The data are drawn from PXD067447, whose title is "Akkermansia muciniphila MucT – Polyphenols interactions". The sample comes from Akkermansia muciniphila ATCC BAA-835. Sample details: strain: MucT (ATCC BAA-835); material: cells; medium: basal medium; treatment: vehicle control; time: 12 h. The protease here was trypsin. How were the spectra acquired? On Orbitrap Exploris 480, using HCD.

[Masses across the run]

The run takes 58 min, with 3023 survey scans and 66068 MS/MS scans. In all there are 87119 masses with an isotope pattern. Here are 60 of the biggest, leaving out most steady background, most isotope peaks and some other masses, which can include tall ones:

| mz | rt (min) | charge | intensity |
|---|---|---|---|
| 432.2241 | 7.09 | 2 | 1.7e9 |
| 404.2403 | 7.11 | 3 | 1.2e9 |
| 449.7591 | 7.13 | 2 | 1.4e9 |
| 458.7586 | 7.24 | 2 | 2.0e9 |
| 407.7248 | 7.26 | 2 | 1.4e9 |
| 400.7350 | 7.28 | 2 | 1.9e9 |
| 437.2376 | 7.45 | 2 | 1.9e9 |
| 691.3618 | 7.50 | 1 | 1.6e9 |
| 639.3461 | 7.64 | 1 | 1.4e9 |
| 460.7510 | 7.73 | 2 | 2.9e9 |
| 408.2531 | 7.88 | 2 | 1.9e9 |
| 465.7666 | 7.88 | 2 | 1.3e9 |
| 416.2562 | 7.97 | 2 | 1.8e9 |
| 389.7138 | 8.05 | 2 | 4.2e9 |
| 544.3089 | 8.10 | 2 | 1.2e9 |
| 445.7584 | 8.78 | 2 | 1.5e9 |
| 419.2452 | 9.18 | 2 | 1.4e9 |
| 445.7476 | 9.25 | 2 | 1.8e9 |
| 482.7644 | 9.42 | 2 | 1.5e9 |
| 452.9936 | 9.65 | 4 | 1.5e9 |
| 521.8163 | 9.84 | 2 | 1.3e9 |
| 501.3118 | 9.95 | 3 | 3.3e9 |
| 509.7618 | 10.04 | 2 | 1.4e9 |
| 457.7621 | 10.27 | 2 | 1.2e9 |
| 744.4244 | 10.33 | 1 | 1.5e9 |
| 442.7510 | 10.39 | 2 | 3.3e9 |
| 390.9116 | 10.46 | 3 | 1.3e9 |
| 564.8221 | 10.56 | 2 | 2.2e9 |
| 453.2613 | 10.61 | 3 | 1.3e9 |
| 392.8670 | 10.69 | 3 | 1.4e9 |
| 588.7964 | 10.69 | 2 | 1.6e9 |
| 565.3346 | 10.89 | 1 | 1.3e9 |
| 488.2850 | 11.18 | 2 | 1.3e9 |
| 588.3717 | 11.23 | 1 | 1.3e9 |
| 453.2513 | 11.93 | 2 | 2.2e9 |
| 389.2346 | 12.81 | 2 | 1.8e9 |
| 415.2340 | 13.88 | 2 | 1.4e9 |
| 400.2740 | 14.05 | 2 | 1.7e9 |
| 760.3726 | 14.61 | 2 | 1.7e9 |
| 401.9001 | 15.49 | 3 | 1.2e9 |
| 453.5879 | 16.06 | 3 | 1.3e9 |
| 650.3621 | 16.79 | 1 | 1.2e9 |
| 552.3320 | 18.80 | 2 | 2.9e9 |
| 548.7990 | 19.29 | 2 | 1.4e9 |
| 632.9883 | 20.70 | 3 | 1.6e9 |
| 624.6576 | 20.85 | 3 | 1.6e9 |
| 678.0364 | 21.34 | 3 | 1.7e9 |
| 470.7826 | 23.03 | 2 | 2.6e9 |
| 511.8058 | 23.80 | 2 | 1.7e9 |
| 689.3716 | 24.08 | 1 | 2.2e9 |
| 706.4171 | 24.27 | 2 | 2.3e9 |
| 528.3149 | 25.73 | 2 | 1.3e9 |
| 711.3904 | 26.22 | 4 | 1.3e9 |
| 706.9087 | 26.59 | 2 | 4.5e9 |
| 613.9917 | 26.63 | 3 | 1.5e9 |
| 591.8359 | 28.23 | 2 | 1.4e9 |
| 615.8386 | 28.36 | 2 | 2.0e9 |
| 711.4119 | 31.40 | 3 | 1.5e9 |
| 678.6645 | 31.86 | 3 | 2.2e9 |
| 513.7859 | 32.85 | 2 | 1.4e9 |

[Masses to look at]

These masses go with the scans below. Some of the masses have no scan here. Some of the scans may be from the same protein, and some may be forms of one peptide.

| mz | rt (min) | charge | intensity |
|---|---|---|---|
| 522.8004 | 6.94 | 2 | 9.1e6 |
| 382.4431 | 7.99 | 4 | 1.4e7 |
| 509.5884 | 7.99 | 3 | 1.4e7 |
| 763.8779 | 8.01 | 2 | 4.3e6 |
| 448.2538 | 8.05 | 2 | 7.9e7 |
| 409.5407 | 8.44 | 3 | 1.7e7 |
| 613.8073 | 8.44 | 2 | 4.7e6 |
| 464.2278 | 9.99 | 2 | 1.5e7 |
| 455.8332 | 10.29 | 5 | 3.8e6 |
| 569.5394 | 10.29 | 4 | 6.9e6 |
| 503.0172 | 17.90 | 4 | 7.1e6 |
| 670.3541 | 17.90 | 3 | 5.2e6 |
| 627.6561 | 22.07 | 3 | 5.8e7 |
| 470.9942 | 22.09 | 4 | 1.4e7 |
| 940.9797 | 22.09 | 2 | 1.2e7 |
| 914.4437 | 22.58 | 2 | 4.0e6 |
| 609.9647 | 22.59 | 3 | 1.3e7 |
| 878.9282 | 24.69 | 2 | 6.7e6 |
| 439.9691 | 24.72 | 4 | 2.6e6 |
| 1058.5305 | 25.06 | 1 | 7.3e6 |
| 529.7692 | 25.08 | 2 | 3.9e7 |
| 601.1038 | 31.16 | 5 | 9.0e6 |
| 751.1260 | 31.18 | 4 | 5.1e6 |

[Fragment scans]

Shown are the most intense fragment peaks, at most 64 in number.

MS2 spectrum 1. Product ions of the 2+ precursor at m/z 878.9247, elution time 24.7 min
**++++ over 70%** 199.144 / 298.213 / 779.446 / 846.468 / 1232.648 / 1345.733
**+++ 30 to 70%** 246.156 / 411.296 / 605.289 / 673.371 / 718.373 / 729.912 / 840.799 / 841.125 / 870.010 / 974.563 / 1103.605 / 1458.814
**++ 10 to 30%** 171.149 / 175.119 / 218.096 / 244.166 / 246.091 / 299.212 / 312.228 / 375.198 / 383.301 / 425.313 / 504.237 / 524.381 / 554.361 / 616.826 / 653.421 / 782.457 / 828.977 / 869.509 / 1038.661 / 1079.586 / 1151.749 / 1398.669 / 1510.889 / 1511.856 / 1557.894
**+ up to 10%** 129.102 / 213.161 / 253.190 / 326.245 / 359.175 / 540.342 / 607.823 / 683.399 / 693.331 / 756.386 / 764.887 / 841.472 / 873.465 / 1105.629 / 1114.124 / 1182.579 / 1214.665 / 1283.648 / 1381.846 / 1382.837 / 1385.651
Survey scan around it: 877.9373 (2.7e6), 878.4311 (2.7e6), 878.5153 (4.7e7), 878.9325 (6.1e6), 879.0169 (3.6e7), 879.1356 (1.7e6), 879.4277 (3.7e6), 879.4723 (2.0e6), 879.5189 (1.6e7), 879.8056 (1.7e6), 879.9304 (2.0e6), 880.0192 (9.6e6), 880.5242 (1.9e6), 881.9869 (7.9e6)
Assigned peaks:
* 244.166 = y2 +PK
* 1079.586 = y9
* 1283.648 = y11 +TC
* 1398.669 = y12 +D
* 756.386 = y13 2+ +L
* 246.091 = b2 +NM
* 359.175 = b3 +L
* 129.102 = y1-H2O
* 218.096 = a2
Possible peptides: {"NMLDTCPDGFKYKPK": "fairly confident"}
From: Uncharacterized protein (Amuc_2112, B2UPP3)
Probable second peptide in the scan: VVVLLEEKKLTEEAR [z=2] - y1 175.119, b2 199.144, y2 246.156, b3 298.213, y3 375.198, b4 411.296, y4 504.237, b5 524.381, y5 605.289, b6 653.421, y6 718.373, y7 846.468, y8 974.563, b9 1038.661, y9 1103.605, y10 1232.648, y11 1345.733, y12 1458.814, y13 1557.894

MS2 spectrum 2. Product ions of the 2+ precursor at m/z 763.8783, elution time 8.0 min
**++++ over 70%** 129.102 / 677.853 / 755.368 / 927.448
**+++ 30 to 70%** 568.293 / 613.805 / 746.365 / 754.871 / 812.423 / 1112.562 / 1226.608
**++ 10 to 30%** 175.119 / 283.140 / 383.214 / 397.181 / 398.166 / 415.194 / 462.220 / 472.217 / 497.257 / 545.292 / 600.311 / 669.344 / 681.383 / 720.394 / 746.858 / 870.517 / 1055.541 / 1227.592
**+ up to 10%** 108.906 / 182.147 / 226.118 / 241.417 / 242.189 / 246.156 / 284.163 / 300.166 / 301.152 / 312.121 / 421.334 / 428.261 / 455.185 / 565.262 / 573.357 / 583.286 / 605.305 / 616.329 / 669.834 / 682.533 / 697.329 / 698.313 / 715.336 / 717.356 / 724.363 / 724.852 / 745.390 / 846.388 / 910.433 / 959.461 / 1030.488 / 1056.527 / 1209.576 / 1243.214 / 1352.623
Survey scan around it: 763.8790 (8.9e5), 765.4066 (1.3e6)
Assigned peaks:
* 175.119 = y1 +R
* 246.156 = y2 +A
* 383.214 = y3 +H
* 497.257 = y4 +N
* 568.293 = y5 +A
* 681.383 = y6 +L
* 812.423 = y7 +M
* 927.448 = y8 +D
* 1055.541 = y9 +K
* 1112.562 = y10 +G
* 1226.608 = y11 +N
* 613.805 = y11 2+
* 677.853 = y12 2+ +K
* 301.152 = b3 +GDK
* 415.194 = b4 +N
* 472.217 = b5 +G
* 600.311 = b6 +K
* 715.336 = b7 +D
* 846.388 = b8 +M
* 959.461 = b9 +L
* 1030.488 = b10 +A
* 1352.623 = b13 +NHA
* 1209.576 = y11-NH3
* 669.344 = y12-NH3 2+
* 283.140 = b3-H2O
* 397.181 = b4-H2O
* 398.166 = b4-NH3
* 455.185 = b5-NH3
* 583.286 = b6-NH3
* 697.329 = b7-H2O
* 698.313 = b7-NH3
* 754.871 = prec-H2O 2+
* 755.368 = prec-NH3 2+
* 300.166 = internal KNG
* 428.261 = internal KNGK
Possible peptides: {"GDKNGKDMLANHAR": "confident"}
From: Uncharacterized protein (Amuc_2112, B2UPP3)

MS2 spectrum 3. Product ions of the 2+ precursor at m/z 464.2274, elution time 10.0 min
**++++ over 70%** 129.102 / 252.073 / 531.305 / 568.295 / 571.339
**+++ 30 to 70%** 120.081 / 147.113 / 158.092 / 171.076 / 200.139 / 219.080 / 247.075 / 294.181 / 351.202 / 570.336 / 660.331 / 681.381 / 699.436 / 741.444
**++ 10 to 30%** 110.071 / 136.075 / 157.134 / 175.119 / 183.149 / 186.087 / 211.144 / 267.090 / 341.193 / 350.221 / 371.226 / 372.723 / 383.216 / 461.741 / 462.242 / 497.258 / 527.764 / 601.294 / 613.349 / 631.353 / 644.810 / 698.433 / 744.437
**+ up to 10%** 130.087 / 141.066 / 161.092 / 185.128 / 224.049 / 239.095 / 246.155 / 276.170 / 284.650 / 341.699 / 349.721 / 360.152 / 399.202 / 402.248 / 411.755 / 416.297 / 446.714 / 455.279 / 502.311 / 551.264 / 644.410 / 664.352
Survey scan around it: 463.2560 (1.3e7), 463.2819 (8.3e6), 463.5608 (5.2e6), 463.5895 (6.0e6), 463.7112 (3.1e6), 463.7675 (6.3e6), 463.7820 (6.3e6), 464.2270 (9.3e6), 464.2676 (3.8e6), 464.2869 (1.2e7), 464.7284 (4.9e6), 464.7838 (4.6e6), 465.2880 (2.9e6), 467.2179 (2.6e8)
Against scan 2, the neutral mass is about 599.30 Da lighter. Shared peaks include that scan's y1, y2, y3, y4, y5 and y6.
Assigned peaks:
* 175.119 = y1 +R
* 246.155 = y2 +A
* 383.216 = y3 +H
* 497.258 = y4 +N
* 568.295 = y5 +A
* 284.650 = y5 2+
* 681.381 = y6 +L
* 341.193 = y6 2+
* 247.075 = b2 +DM
* 158.092 = y1-NH3
* 551.264 = y5-NH3
* 664.352 = y6-NH3
* 219.080 = a2
* 110.071 = immonium H
Possible peptides: {"DMLANHAR": "confident"}
From: Uncharacterized protein (Amuc_2112, B2UPP3)

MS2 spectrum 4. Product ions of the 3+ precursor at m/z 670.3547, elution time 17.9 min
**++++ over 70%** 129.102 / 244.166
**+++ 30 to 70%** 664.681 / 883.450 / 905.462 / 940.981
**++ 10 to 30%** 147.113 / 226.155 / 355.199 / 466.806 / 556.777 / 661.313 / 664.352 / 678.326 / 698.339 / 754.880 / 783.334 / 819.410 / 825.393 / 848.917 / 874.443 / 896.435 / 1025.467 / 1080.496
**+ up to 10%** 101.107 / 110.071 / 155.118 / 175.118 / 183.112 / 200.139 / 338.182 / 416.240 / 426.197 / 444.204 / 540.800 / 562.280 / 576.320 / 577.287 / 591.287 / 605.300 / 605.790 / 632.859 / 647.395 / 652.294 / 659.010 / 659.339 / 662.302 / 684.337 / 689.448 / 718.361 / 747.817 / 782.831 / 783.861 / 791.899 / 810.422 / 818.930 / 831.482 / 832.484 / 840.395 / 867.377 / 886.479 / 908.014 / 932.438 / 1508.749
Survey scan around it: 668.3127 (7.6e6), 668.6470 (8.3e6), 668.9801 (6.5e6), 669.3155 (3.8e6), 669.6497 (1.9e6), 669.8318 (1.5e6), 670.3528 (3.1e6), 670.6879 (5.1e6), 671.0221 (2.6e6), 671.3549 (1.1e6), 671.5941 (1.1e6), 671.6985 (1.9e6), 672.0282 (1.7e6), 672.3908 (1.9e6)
Assigned peaks:
* 147.113 = y1 +K
* 244.166 = y2 +P
* 718.361 = y12 2+
* 791.899 = y13 2+ +F
* 848.917 = y14 2+ +N
* 905.462 = y15 2+ +L
* 940.981 = y16 2+ +A
* 200.139 = b2 +KA
* 562.280 = b9 2+
* 605.790 = b10 2+ +S
* 698.339 = b12 2+ +NA
* 1508.749 = b13 +L
* 754.880 = b13 2+
* 818.930 = b14 2+ +K
* 883.450 = b15 2+ +E
* 129.102 = y1-H2O
* 226.155 = y2-H2O
* 355.199 = y3-H2O
* 840.395 = y14-NH3 2+
* 183.112 = b2-NH3
* 810.422 = b14-NH3 2+
* 874.443 = b15-H2O 2+
* 101.107 = a1
* 664.352 = prec-H2O 3+
* 664.681 = prec-NH3 3+
Possible peptides: {"KALNFYRDDSNALKEPK": "confident"}
From: Uncharacterized protein (Amuc_2112, B2UPP3)

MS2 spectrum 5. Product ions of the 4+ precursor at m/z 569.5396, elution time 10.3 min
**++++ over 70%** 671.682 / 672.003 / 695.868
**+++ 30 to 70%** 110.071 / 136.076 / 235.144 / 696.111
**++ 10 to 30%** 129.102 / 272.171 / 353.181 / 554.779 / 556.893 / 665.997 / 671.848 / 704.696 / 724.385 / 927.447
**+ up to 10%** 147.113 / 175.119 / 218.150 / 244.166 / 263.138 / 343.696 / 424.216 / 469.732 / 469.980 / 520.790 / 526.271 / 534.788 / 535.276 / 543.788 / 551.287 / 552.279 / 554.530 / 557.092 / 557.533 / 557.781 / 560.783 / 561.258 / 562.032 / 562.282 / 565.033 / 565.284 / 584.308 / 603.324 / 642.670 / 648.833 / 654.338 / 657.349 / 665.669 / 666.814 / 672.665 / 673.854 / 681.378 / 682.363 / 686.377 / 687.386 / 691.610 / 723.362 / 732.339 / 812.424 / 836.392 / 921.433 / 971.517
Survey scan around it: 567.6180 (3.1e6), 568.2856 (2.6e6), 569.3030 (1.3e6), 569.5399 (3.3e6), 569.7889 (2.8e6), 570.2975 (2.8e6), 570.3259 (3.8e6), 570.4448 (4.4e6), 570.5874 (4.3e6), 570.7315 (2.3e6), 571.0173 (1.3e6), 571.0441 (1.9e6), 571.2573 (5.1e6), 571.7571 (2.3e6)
Compared with scan 2, this peptide measures about 748.39 Da heavier. Recurring here: scan 2's y1, y6, y7 and y8.
Assigned peaks:
* 175.119 = y1 +R
* 681.378 = y6
* 812.424 = y7 +M
* 927.447 = y8 +D
* 642.670 = y18 3+
* 671.682 = y19 3+ +S
* 704.696 = y20 3+ +V
* 263.138 = b2 +YV
* 921.433 = b9
* 723.362 = b14-H2O 2+
* 235.144 = a2
* 565.033 = prec-H2O 4+
* 565.284 = prec-NH3 4+
* 110.071 = immonium H
* 136.076 = immonium Y
Possible peptides: {"YVSSVGRGDKNGKDMLANHAR": "fairly confident"}
From: Uncharacterized protein (Amuc_2112, B2UPP3)

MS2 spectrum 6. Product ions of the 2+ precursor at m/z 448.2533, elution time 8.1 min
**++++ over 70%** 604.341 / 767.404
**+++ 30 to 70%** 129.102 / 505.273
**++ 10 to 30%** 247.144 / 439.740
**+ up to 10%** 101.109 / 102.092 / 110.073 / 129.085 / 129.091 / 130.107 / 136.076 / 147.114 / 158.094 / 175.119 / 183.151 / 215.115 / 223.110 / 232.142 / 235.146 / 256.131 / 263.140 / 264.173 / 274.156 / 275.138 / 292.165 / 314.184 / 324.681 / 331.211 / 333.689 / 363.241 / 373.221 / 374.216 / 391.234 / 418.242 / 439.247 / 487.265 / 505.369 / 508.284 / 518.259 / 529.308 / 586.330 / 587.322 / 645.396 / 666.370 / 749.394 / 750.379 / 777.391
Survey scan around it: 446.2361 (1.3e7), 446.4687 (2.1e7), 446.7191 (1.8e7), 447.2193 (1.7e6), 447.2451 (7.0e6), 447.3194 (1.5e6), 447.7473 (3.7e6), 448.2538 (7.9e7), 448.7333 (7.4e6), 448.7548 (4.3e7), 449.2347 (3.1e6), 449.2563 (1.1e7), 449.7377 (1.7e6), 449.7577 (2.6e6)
Assigned peaks:
* 175.119 = y1 +R
* 232.142 = y2 +G
* 331.211 = y3 +V
* 418.242 = y4 +S
* 505.273 = y5 +S
* 604.341 = y6 +V
* 767.404 = y7 +Y
* 292.165 = b2 +KY
* 391.234 = b3 +V
* 158.094 = y1-NH3
* 215.115 = y2-NH3
* 314.184 = y3-NH3
* 487.265 = y5-H2O
* 586.330 = y6-H2O
* 749.394 = y7-H2O
* 750.379 = y7-NH3
* 274.156 = b2-H2O
* 275.138 = b2-NH3
* 373.221 = b3-H2O
* 101.109 = a1
* 264.173 = a2
* 363.241 = a3
* 439.247 = prec-H2O 2+
* 439.740 = prec-NH3 2+
* 235.146 = internal YV-CO
* 263.140 = internal YV
* 136.076 = immonium Y
Possible peptides: {"KYVSSVGR": "confident"}
From: Uncharacterized protein (Amuc_2112, B2UPP3)

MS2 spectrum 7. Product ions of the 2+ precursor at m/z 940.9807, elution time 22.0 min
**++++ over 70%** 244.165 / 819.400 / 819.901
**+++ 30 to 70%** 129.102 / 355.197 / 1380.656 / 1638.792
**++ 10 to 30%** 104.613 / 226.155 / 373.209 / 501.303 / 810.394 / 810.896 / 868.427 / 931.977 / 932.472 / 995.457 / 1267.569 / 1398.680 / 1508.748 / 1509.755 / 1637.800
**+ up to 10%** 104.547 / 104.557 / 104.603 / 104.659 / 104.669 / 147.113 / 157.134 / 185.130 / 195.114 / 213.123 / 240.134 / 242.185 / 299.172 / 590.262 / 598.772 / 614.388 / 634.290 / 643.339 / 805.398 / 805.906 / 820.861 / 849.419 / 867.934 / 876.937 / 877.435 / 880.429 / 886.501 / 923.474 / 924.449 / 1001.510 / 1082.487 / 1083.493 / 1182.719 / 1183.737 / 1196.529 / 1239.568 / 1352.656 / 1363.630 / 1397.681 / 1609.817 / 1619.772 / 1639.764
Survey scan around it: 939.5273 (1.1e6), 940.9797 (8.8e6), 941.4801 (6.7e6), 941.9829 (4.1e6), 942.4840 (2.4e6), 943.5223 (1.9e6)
Against scan 4, this peptide measures about 128.10 Da lighter. Recurring here: that scan's y1 and y2. Moved by the same mass, divided by the ion's charge: scan 4's b12 2+ to 634.290 (b11 2+ here), b13 to 1380.656 (b12 here), b15 2+ to 819.400 (b14 2+ here).
Assigned peaks:
* 147.113 = y1 +K
* 244.165 = y2 +P
* 373.209 = y3 +E
* 501.303 = y4 +K
* 614.388 = y5 +L
* 886.501 = y8 +SNA
* 185.130 = b2 +AL
* 299.172 = b3 +N
* 880.429 = b7
* 995.457 = b8 +D
* 1082.487 = b9 +S
* 1196.529 = b10 +N
* 598.772 = b10 2+
* 1267.569 = b11 +A
* 634.290 = b11 2+
* 1380.656 = b12 +L
* 1508.748 = b13 +K
* 1637.800 = b14 +E
* 819.400 = b14 2+
* 867.934 = b15 2+ +P
* 129.102 = y1-H2O
* 226.155 = y2-H2O
* 355.197 = y3-H2O
* 590.262 = b10-NH3 2+
* 1363.630 = b12-NH3
* 1619.772 = b14-H2O
* 810.394 = b14-H2O 2+
* 810.896 = b14-NH3 2+
* 157.134 = a2
* 1352.656 = a12
* 931.977 = prec-H2O 2+
* 932.472 = prec-NH3 2+
* 242.185 = internal LK
* 819.901 = b14 2+ isotope
* 1083.493 = b9 isotope
* 1509.755 = b13 isotope
* 1638.792 = b14 isotope
Possible peptides: {"ALNFYRDDSNALKEPK": "confident"}
From: Uncharacterized protein (Amuc_2112, B2UPP3)

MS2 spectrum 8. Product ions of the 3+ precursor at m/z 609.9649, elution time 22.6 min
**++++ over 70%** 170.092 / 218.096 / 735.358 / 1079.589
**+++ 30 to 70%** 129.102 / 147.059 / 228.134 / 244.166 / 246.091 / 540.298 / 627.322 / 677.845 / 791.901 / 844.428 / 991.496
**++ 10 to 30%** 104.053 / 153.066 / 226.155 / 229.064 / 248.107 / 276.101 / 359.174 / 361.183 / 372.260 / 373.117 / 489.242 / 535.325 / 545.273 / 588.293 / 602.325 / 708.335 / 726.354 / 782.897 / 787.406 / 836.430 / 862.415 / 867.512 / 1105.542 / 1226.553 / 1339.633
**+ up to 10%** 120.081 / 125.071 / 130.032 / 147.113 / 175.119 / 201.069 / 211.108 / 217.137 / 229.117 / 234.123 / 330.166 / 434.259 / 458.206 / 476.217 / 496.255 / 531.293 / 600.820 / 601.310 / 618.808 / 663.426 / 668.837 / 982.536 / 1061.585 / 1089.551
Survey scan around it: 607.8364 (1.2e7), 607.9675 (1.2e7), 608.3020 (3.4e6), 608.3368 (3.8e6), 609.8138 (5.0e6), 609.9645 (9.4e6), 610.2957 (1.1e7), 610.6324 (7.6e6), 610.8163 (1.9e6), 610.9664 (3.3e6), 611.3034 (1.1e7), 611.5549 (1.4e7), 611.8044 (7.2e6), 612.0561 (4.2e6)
Relative to scan 1, the neutral mass is about 71.04 Da heavier. The peaks in common include scan 1's b2, b3, y2 and y9. Moved by the same mass, divided by the ion's charge: that scan's y13 2+ to 791.901.
Assigned peaks:
* 147.113 = y1 +K
* 244.166 = y2 +P
* 372.260 = y3 +K
* 535.325 = y4 +Y
* 663.426 = y5 +K
* 867.512 = y7 +GF
* 434.259 = y7 2+
* 982.536 = y8 +D
* 1079.589 = y9 +P
* 540.298 = y9 2+
* 627.322 = y10 2+ +C(pam)
* 677.845 = y11 2+ +T
* 735.358 = y12 2+ +D
* 791.901 = y13 2+ +L
* 246.091 = b2 +NM
* 359.174 = b3 +L
* 129.102 = y1-H2O
* 226.155 = y2-H2O
* 1061.585 = y9-H2O
* 531.293 = y9-H2O 2+
* 618.808 = y10-NH3 2+
* 668.837 = y11-H2O 2+
* 726.354 = y12-H2O 2+
* 782.897 = y13-H2O 2+
* 229.064 = b2-NH3
* 218.096 = a2
* 229.117 = internal LD
* 248.107 = internal TC(pam)-CO
* 276.101 = internal TC(pam)
* 330.166 = internal LDT
* 496.255 = internal GFKY
* 545.273 = internal PDGFK
* 708.335 = internal PDGFKY
* 104.053 = immonium M
* 120.081 = immonium F
Possible peptides: {"NMLDTC(pam)PDGFKYKPK": "fairly confident"}
From: Uncharacterized protein (Amuc_2112, B2UPP3)

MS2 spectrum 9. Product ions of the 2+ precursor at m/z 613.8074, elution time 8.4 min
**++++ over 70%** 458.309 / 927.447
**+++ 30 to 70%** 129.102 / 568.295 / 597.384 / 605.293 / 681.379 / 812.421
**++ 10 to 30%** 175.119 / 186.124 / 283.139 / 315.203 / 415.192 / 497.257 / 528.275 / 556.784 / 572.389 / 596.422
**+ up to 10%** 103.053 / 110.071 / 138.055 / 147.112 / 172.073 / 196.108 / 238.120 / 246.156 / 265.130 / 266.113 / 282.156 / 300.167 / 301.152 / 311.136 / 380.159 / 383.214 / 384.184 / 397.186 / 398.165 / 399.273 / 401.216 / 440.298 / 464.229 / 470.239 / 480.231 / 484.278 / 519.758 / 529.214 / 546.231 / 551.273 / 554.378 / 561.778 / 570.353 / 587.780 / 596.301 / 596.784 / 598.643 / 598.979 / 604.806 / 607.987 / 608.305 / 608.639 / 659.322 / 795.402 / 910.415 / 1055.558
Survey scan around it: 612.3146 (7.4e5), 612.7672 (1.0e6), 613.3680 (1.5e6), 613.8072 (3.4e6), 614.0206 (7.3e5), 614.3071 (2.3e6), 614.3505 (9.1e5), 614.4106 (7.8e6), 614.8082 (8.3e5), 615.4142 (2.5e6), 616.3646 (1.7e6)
Relative to scan 3, the neutral mass is about 299.16 Da heavier. Recurring here: scan 3's y1, y2, y3, y4, y5 and y6. Moved by the same mass: scan 3's b2 to 546.231 (b5 here).
Assigned peaks:
* 175.119 = y1 +R
* 246.156 = y2 +A
* 383.214 = y3 +H
* 497.257 = y4 +N
* 568.295 = y5 +A
* 681.379 = y6 +L
* 812.421 = y7 +M
* 927.447 = y8 +D
* 464.229 = y8 2+
* 528.275 = y9 2+ +K
* 556.784 = y10 2+ +G
* 172.073 = b2 +NG
* 300.167 = b3 +K
* 415.192 = b4 +D
* 546.231 = b5 +M
* 659.322 = b6 +L
* 480.231 = y4-NH3
* 551.273 = y5-NH3
* 910.415 = y8-NH3
* 519.758 = y9-NH3 2+
* 282.156 = b3-H2O
* 283.139 = b3-NH3
* 397.186 = b4-H2O
* 398.165 = b4-NH3
* 604.806 = prec-H2O 2+
* 605.293 = prec-NH3 2+
* 186.124 = internal GK
* 301.152 = internal GKD
* 110.071 = immonium H
Possible peptides: {"NGKDMLANHAR": "confident"}
From: Uncharacterized protein (Amuc_2112, B2UPP3)

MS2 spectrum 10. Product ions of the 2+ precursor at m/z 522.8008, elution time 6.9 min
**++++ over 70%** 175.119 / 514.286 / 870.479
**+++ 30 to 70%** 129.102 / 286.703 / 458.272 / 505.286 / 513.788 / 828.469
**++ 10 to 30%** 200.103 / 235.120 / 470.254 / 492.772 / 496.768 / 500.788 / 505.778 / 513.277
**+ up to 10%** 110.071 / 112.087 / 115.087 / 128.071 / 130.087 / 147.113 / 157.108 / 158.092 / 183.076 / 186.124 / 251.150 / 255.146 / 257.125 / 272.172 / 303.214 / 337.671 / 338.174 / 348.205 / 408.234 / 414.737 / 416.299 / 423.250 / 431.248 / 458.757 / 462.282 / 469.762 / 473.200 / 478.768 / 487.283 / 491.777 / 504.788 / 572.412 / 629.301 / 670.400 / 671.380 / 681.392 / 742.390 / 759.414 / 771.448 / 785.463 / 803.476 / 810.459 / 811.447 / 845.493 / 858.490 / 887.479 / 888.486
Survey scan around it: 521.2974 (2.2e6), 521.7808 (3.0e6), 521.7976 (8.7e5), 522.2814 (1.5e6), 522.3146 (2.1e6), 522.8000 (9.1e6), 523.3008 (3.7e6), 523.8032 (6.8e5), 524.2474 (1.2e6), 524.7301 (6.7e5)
Assigned peaks:
* 175.119 = y1 +R
* 303.214 = y2 +K
* 416.299 = y3 +L
* 286.703 = y4 2+ +R
* 845.493 = y7 +GTD
* 423.250 = y7 2+
* 487.283 = y8 2+ +Q
* 200.103 = b2 +AQ
* 257.125 = b3 +G
* 473.200 = b5 +TD
* 629.301 = b6 +R
* 742.390 = b7 +L
* 870.479 = b8 +K
* 157.108 = y1-H2O
* 158.092 = y1-NH3
* 670.400 = y5-NH3
* 771.448 = y6-NH3
* 828.469 = y7-NH3
* 414.737 = y7-NH3 2+
* 478.768 = y8-NH3 2+
* 183.076 = b2-NH3
* 514.286 = prec-NH3 2+
* 112.087 = immonium R-NH3
Possible peptides: {"AQGTDRLKR": "confident"}
From: Uncharacterized protein (Amuc_2112, B2UPP3)

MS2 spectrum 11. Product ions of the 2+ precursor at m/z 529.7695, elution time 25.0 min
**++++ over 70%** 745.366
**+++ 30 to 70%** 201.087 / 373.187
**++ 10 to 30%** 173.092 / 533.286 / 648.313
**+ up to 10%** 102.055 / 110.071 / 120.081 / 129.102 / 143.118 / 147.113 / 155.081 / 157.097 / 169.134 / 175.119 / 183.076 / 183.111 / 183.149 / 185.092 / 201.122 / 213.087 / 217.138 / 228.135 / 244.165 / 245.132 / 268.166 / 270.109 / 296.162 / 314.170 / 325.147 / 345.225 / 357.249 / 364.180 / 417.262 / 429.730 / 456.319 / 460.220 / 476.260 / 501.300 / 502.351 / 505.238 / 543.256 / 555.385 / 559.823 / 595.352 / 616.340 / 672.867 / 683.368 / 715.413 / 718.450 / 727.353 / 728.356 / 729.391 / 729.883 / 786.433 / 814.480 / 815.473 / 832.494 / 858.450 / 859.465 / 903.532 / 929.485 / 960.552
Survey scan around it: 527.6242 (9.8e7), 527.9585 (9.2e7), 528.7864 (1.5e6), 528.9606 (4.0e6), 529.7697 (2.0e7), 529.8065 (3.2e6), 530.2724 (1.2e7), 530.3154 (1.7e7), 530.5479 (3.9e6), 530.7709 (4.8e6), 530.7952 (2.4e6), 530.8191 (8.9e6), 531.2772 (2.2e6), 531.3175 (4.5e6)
Assigned peaks:
* 175.119 = y1 +R
* 345.225 = y3 +GI
* 476.260 = y4 +M
* 533.286 = y5 +G
* 648.313 = y6 +D
* 745.366 = y7 +P
* 373.187 = y7 2+
* 858.450 = y8 +L
* 429.730 = y8 2+
* 929.485 = y9 +A
* 201.087 = b2 +EA
* 314.170 = b3 +L
* 727.353 = y7-H2O
* 364.180 = y7-H2O 2+
* 183.076 = b2-H2O
* 296.162 = b3-H2O
* 102.055 = a1
* 173.092 = a2
* 185.092 = internal PD-CO
* 213.087 = internal PD
* 270.109 = internal PDG
Possible peptides: {"EALPDGMGIR": "confident"}
From: Uncharacterized protein (Amuc_2112, B2UPP3)
Probable second peptide in the scan: VGANYVVLPK [z=2] - y1 147.113, b2 157.097, b3 228.135, y2 244.165, y3 357.249, y4 456.319, b5 505.238, y5 555.385, y6 718.450, y7 832.494, y8 903.532, y9 960.552

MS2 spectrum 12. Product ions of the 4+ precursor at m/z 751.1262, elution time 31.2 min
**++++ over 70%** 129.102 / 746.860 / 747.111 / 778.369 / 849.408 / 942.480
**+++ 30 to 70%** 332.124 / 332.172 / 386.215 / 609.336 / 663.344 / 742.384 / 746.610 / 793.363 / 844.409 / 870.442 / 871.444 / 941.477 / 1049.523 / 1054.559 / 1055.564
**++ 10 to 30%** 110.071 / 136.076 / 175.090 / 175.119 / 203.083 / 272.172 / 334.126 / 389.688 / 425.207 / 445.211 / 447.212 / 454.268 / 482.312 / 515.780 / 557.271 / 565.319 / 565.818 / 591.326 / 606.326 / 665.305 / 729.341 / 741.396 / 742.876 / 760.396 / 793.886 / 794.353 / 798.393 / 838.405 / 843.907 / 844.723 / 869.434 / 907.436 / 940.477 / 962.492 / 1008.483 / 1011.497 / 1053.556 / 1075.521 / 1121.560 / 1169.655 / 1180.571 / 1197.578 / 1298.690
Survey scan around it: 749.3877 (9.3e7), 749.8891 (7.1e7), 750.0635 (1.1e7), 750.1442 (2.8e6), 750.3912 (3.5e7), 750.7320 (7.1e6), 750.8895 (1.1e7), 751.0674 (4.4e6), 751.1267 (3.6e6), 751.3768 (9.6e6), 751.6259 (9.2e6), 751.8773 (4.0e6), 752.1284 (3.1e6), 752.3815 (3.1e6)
Assigned peaks:
* 175.119 = y1 +R
* 606.326 = y5
* 663.344 = y6 +G
* 332.172 = y6 2+
* 778.369 = y7 +D
* 389.688 = y7 2+
* 849.408 = y8 +A
* 425.207 = y8 2+
* 962.492 = y9 +L
* 1049.523 = y10 +S
* 1180.571 = y11 +M
* 729.341 = y13 2+ +NY
* 843.907 = y15 2+ +TK
* 798.393 = y21 3+
* 609.336 = b5
* 454.268 = b4-H2O
* 591.326 = b5-H2O
* 557.271 = b9-H2O 2+
* 1011.497 = b17-H2O 2+
* 746.860 = prec-NH3 4+
* 110.071 = immonium H
* 136.076 = immonium Y
* 747.111 = prec-NH3 4+ isotope
* 844.409 = y15 2+ isotope
Possible peptides: {"ETKIHPFYDALTKNYMSLADGSEKSR": "fairly confident"}
From: Uncharacterized protein (Amuc_2112, B2UPP3)

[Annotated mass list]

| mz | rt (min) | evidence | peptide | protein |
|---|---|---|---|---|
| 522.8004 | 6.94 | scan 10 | AQGTDRLKR | Uncharacterized protein (B2UPP3) |
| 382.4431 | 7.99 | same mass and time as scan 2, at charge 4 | GDKNGKDMLANHAR | Uncharacterized protein (B2UPP3) |
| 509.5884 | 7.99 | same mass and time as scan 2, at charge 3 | GDKNGKDMLANHAR | Uncharacterized protein (B2UPP3) |
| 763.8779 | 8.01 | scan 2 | GDKNGKDMLANHAR | Uncharacterized protein (B2UPP3) |
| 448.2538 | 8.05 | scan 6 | KYVSSVGR | Uncharacterized protein (B2UPP3) |
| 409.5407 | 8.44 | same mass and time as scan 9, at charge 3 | NGKDMLANHAR | Uncharacterized protein (B2UPP3) |
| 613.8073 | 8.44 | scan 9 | NGKDMLANHAR | Uncharacterized protein (B2UPP3) |
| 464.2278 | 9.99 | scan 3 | DMLANHAR | Uncharacterized protein (B2UPP3) |
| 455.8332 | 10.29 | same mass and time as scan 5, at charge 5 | YVSSVGRGDKNGKDMLANHAR | Uncharacterized protein (B2UPP3) |
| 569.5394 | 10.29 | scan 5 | YVSSVGRGDKNGKDMLANHAR | Uncharacterized protein (B2UPP3) |
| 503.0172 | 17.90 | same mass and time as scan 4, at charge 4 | KALNFYRDDSNALKEPK | Uncharacterized protein (B2UPP3) |
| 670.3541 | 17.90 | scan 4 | KALNFYRDDSNALKEPK | Uncharacterized protein (B2UPP3) |
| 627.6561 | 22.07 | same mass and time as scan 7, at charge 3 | ALNFYRDDSNALKEPK | Uncharacterized protein (B2UPP3) |
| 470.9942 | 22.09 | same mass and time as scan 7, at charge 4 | ALNFYRDDSNALKEPK | Uncharacterized protein (B2UPP3) |
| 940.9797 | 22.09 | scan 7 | ALNFYRDDSNALKEPK | Uncharacterized protein (B2UPP3) |
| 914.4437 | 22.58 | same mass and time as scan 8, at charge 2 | NMLDTC(pam)PDGFKYKPK | Uncharacterized protein (B2UPP3) |
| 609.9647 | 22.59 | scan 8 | NMLDTC(pam)PDGFKYKPK | Uncharacterized protein (B2UPP3) |
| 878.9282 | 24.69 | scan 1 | NMLDTCPDGFKYKPK | Uncharacterized protein (B2UPP3) |
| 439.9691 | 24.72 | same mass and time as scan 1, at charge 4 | NMLDTCPDGFKYKPK | Uncharacterized protein (B2UPP3) |
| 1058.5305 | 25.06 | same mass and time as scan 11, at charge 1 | EALPDGMGIR | Uncharacterized protein (B2UPP3) |
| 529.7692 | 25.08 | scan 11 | EALPDGMGIR | Uncharacterized protein (B2UPP3) |
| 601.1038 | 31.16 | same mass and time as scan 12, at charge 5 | ETKIHPFYDALTKNYMSLADGSEKSR | Uncharacterized protein (B2UPP3) |
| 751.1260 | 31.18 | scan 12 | ETKIHPFYDALTKNYMSLADGSEKSR | Uncharacterized protein (B2UPP3) |

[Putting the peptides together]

- Scans 1, 2, 3, 4, 5, 6, 7, 8, 9, 10, 11 and 12: 11 peptides of Uncharacterized protein (Amuc_2112, B2UPP3). These scans cover residues 739-748, 755-776, 832-840, 848-864, 893-907 and 911-936 of its 969 residues.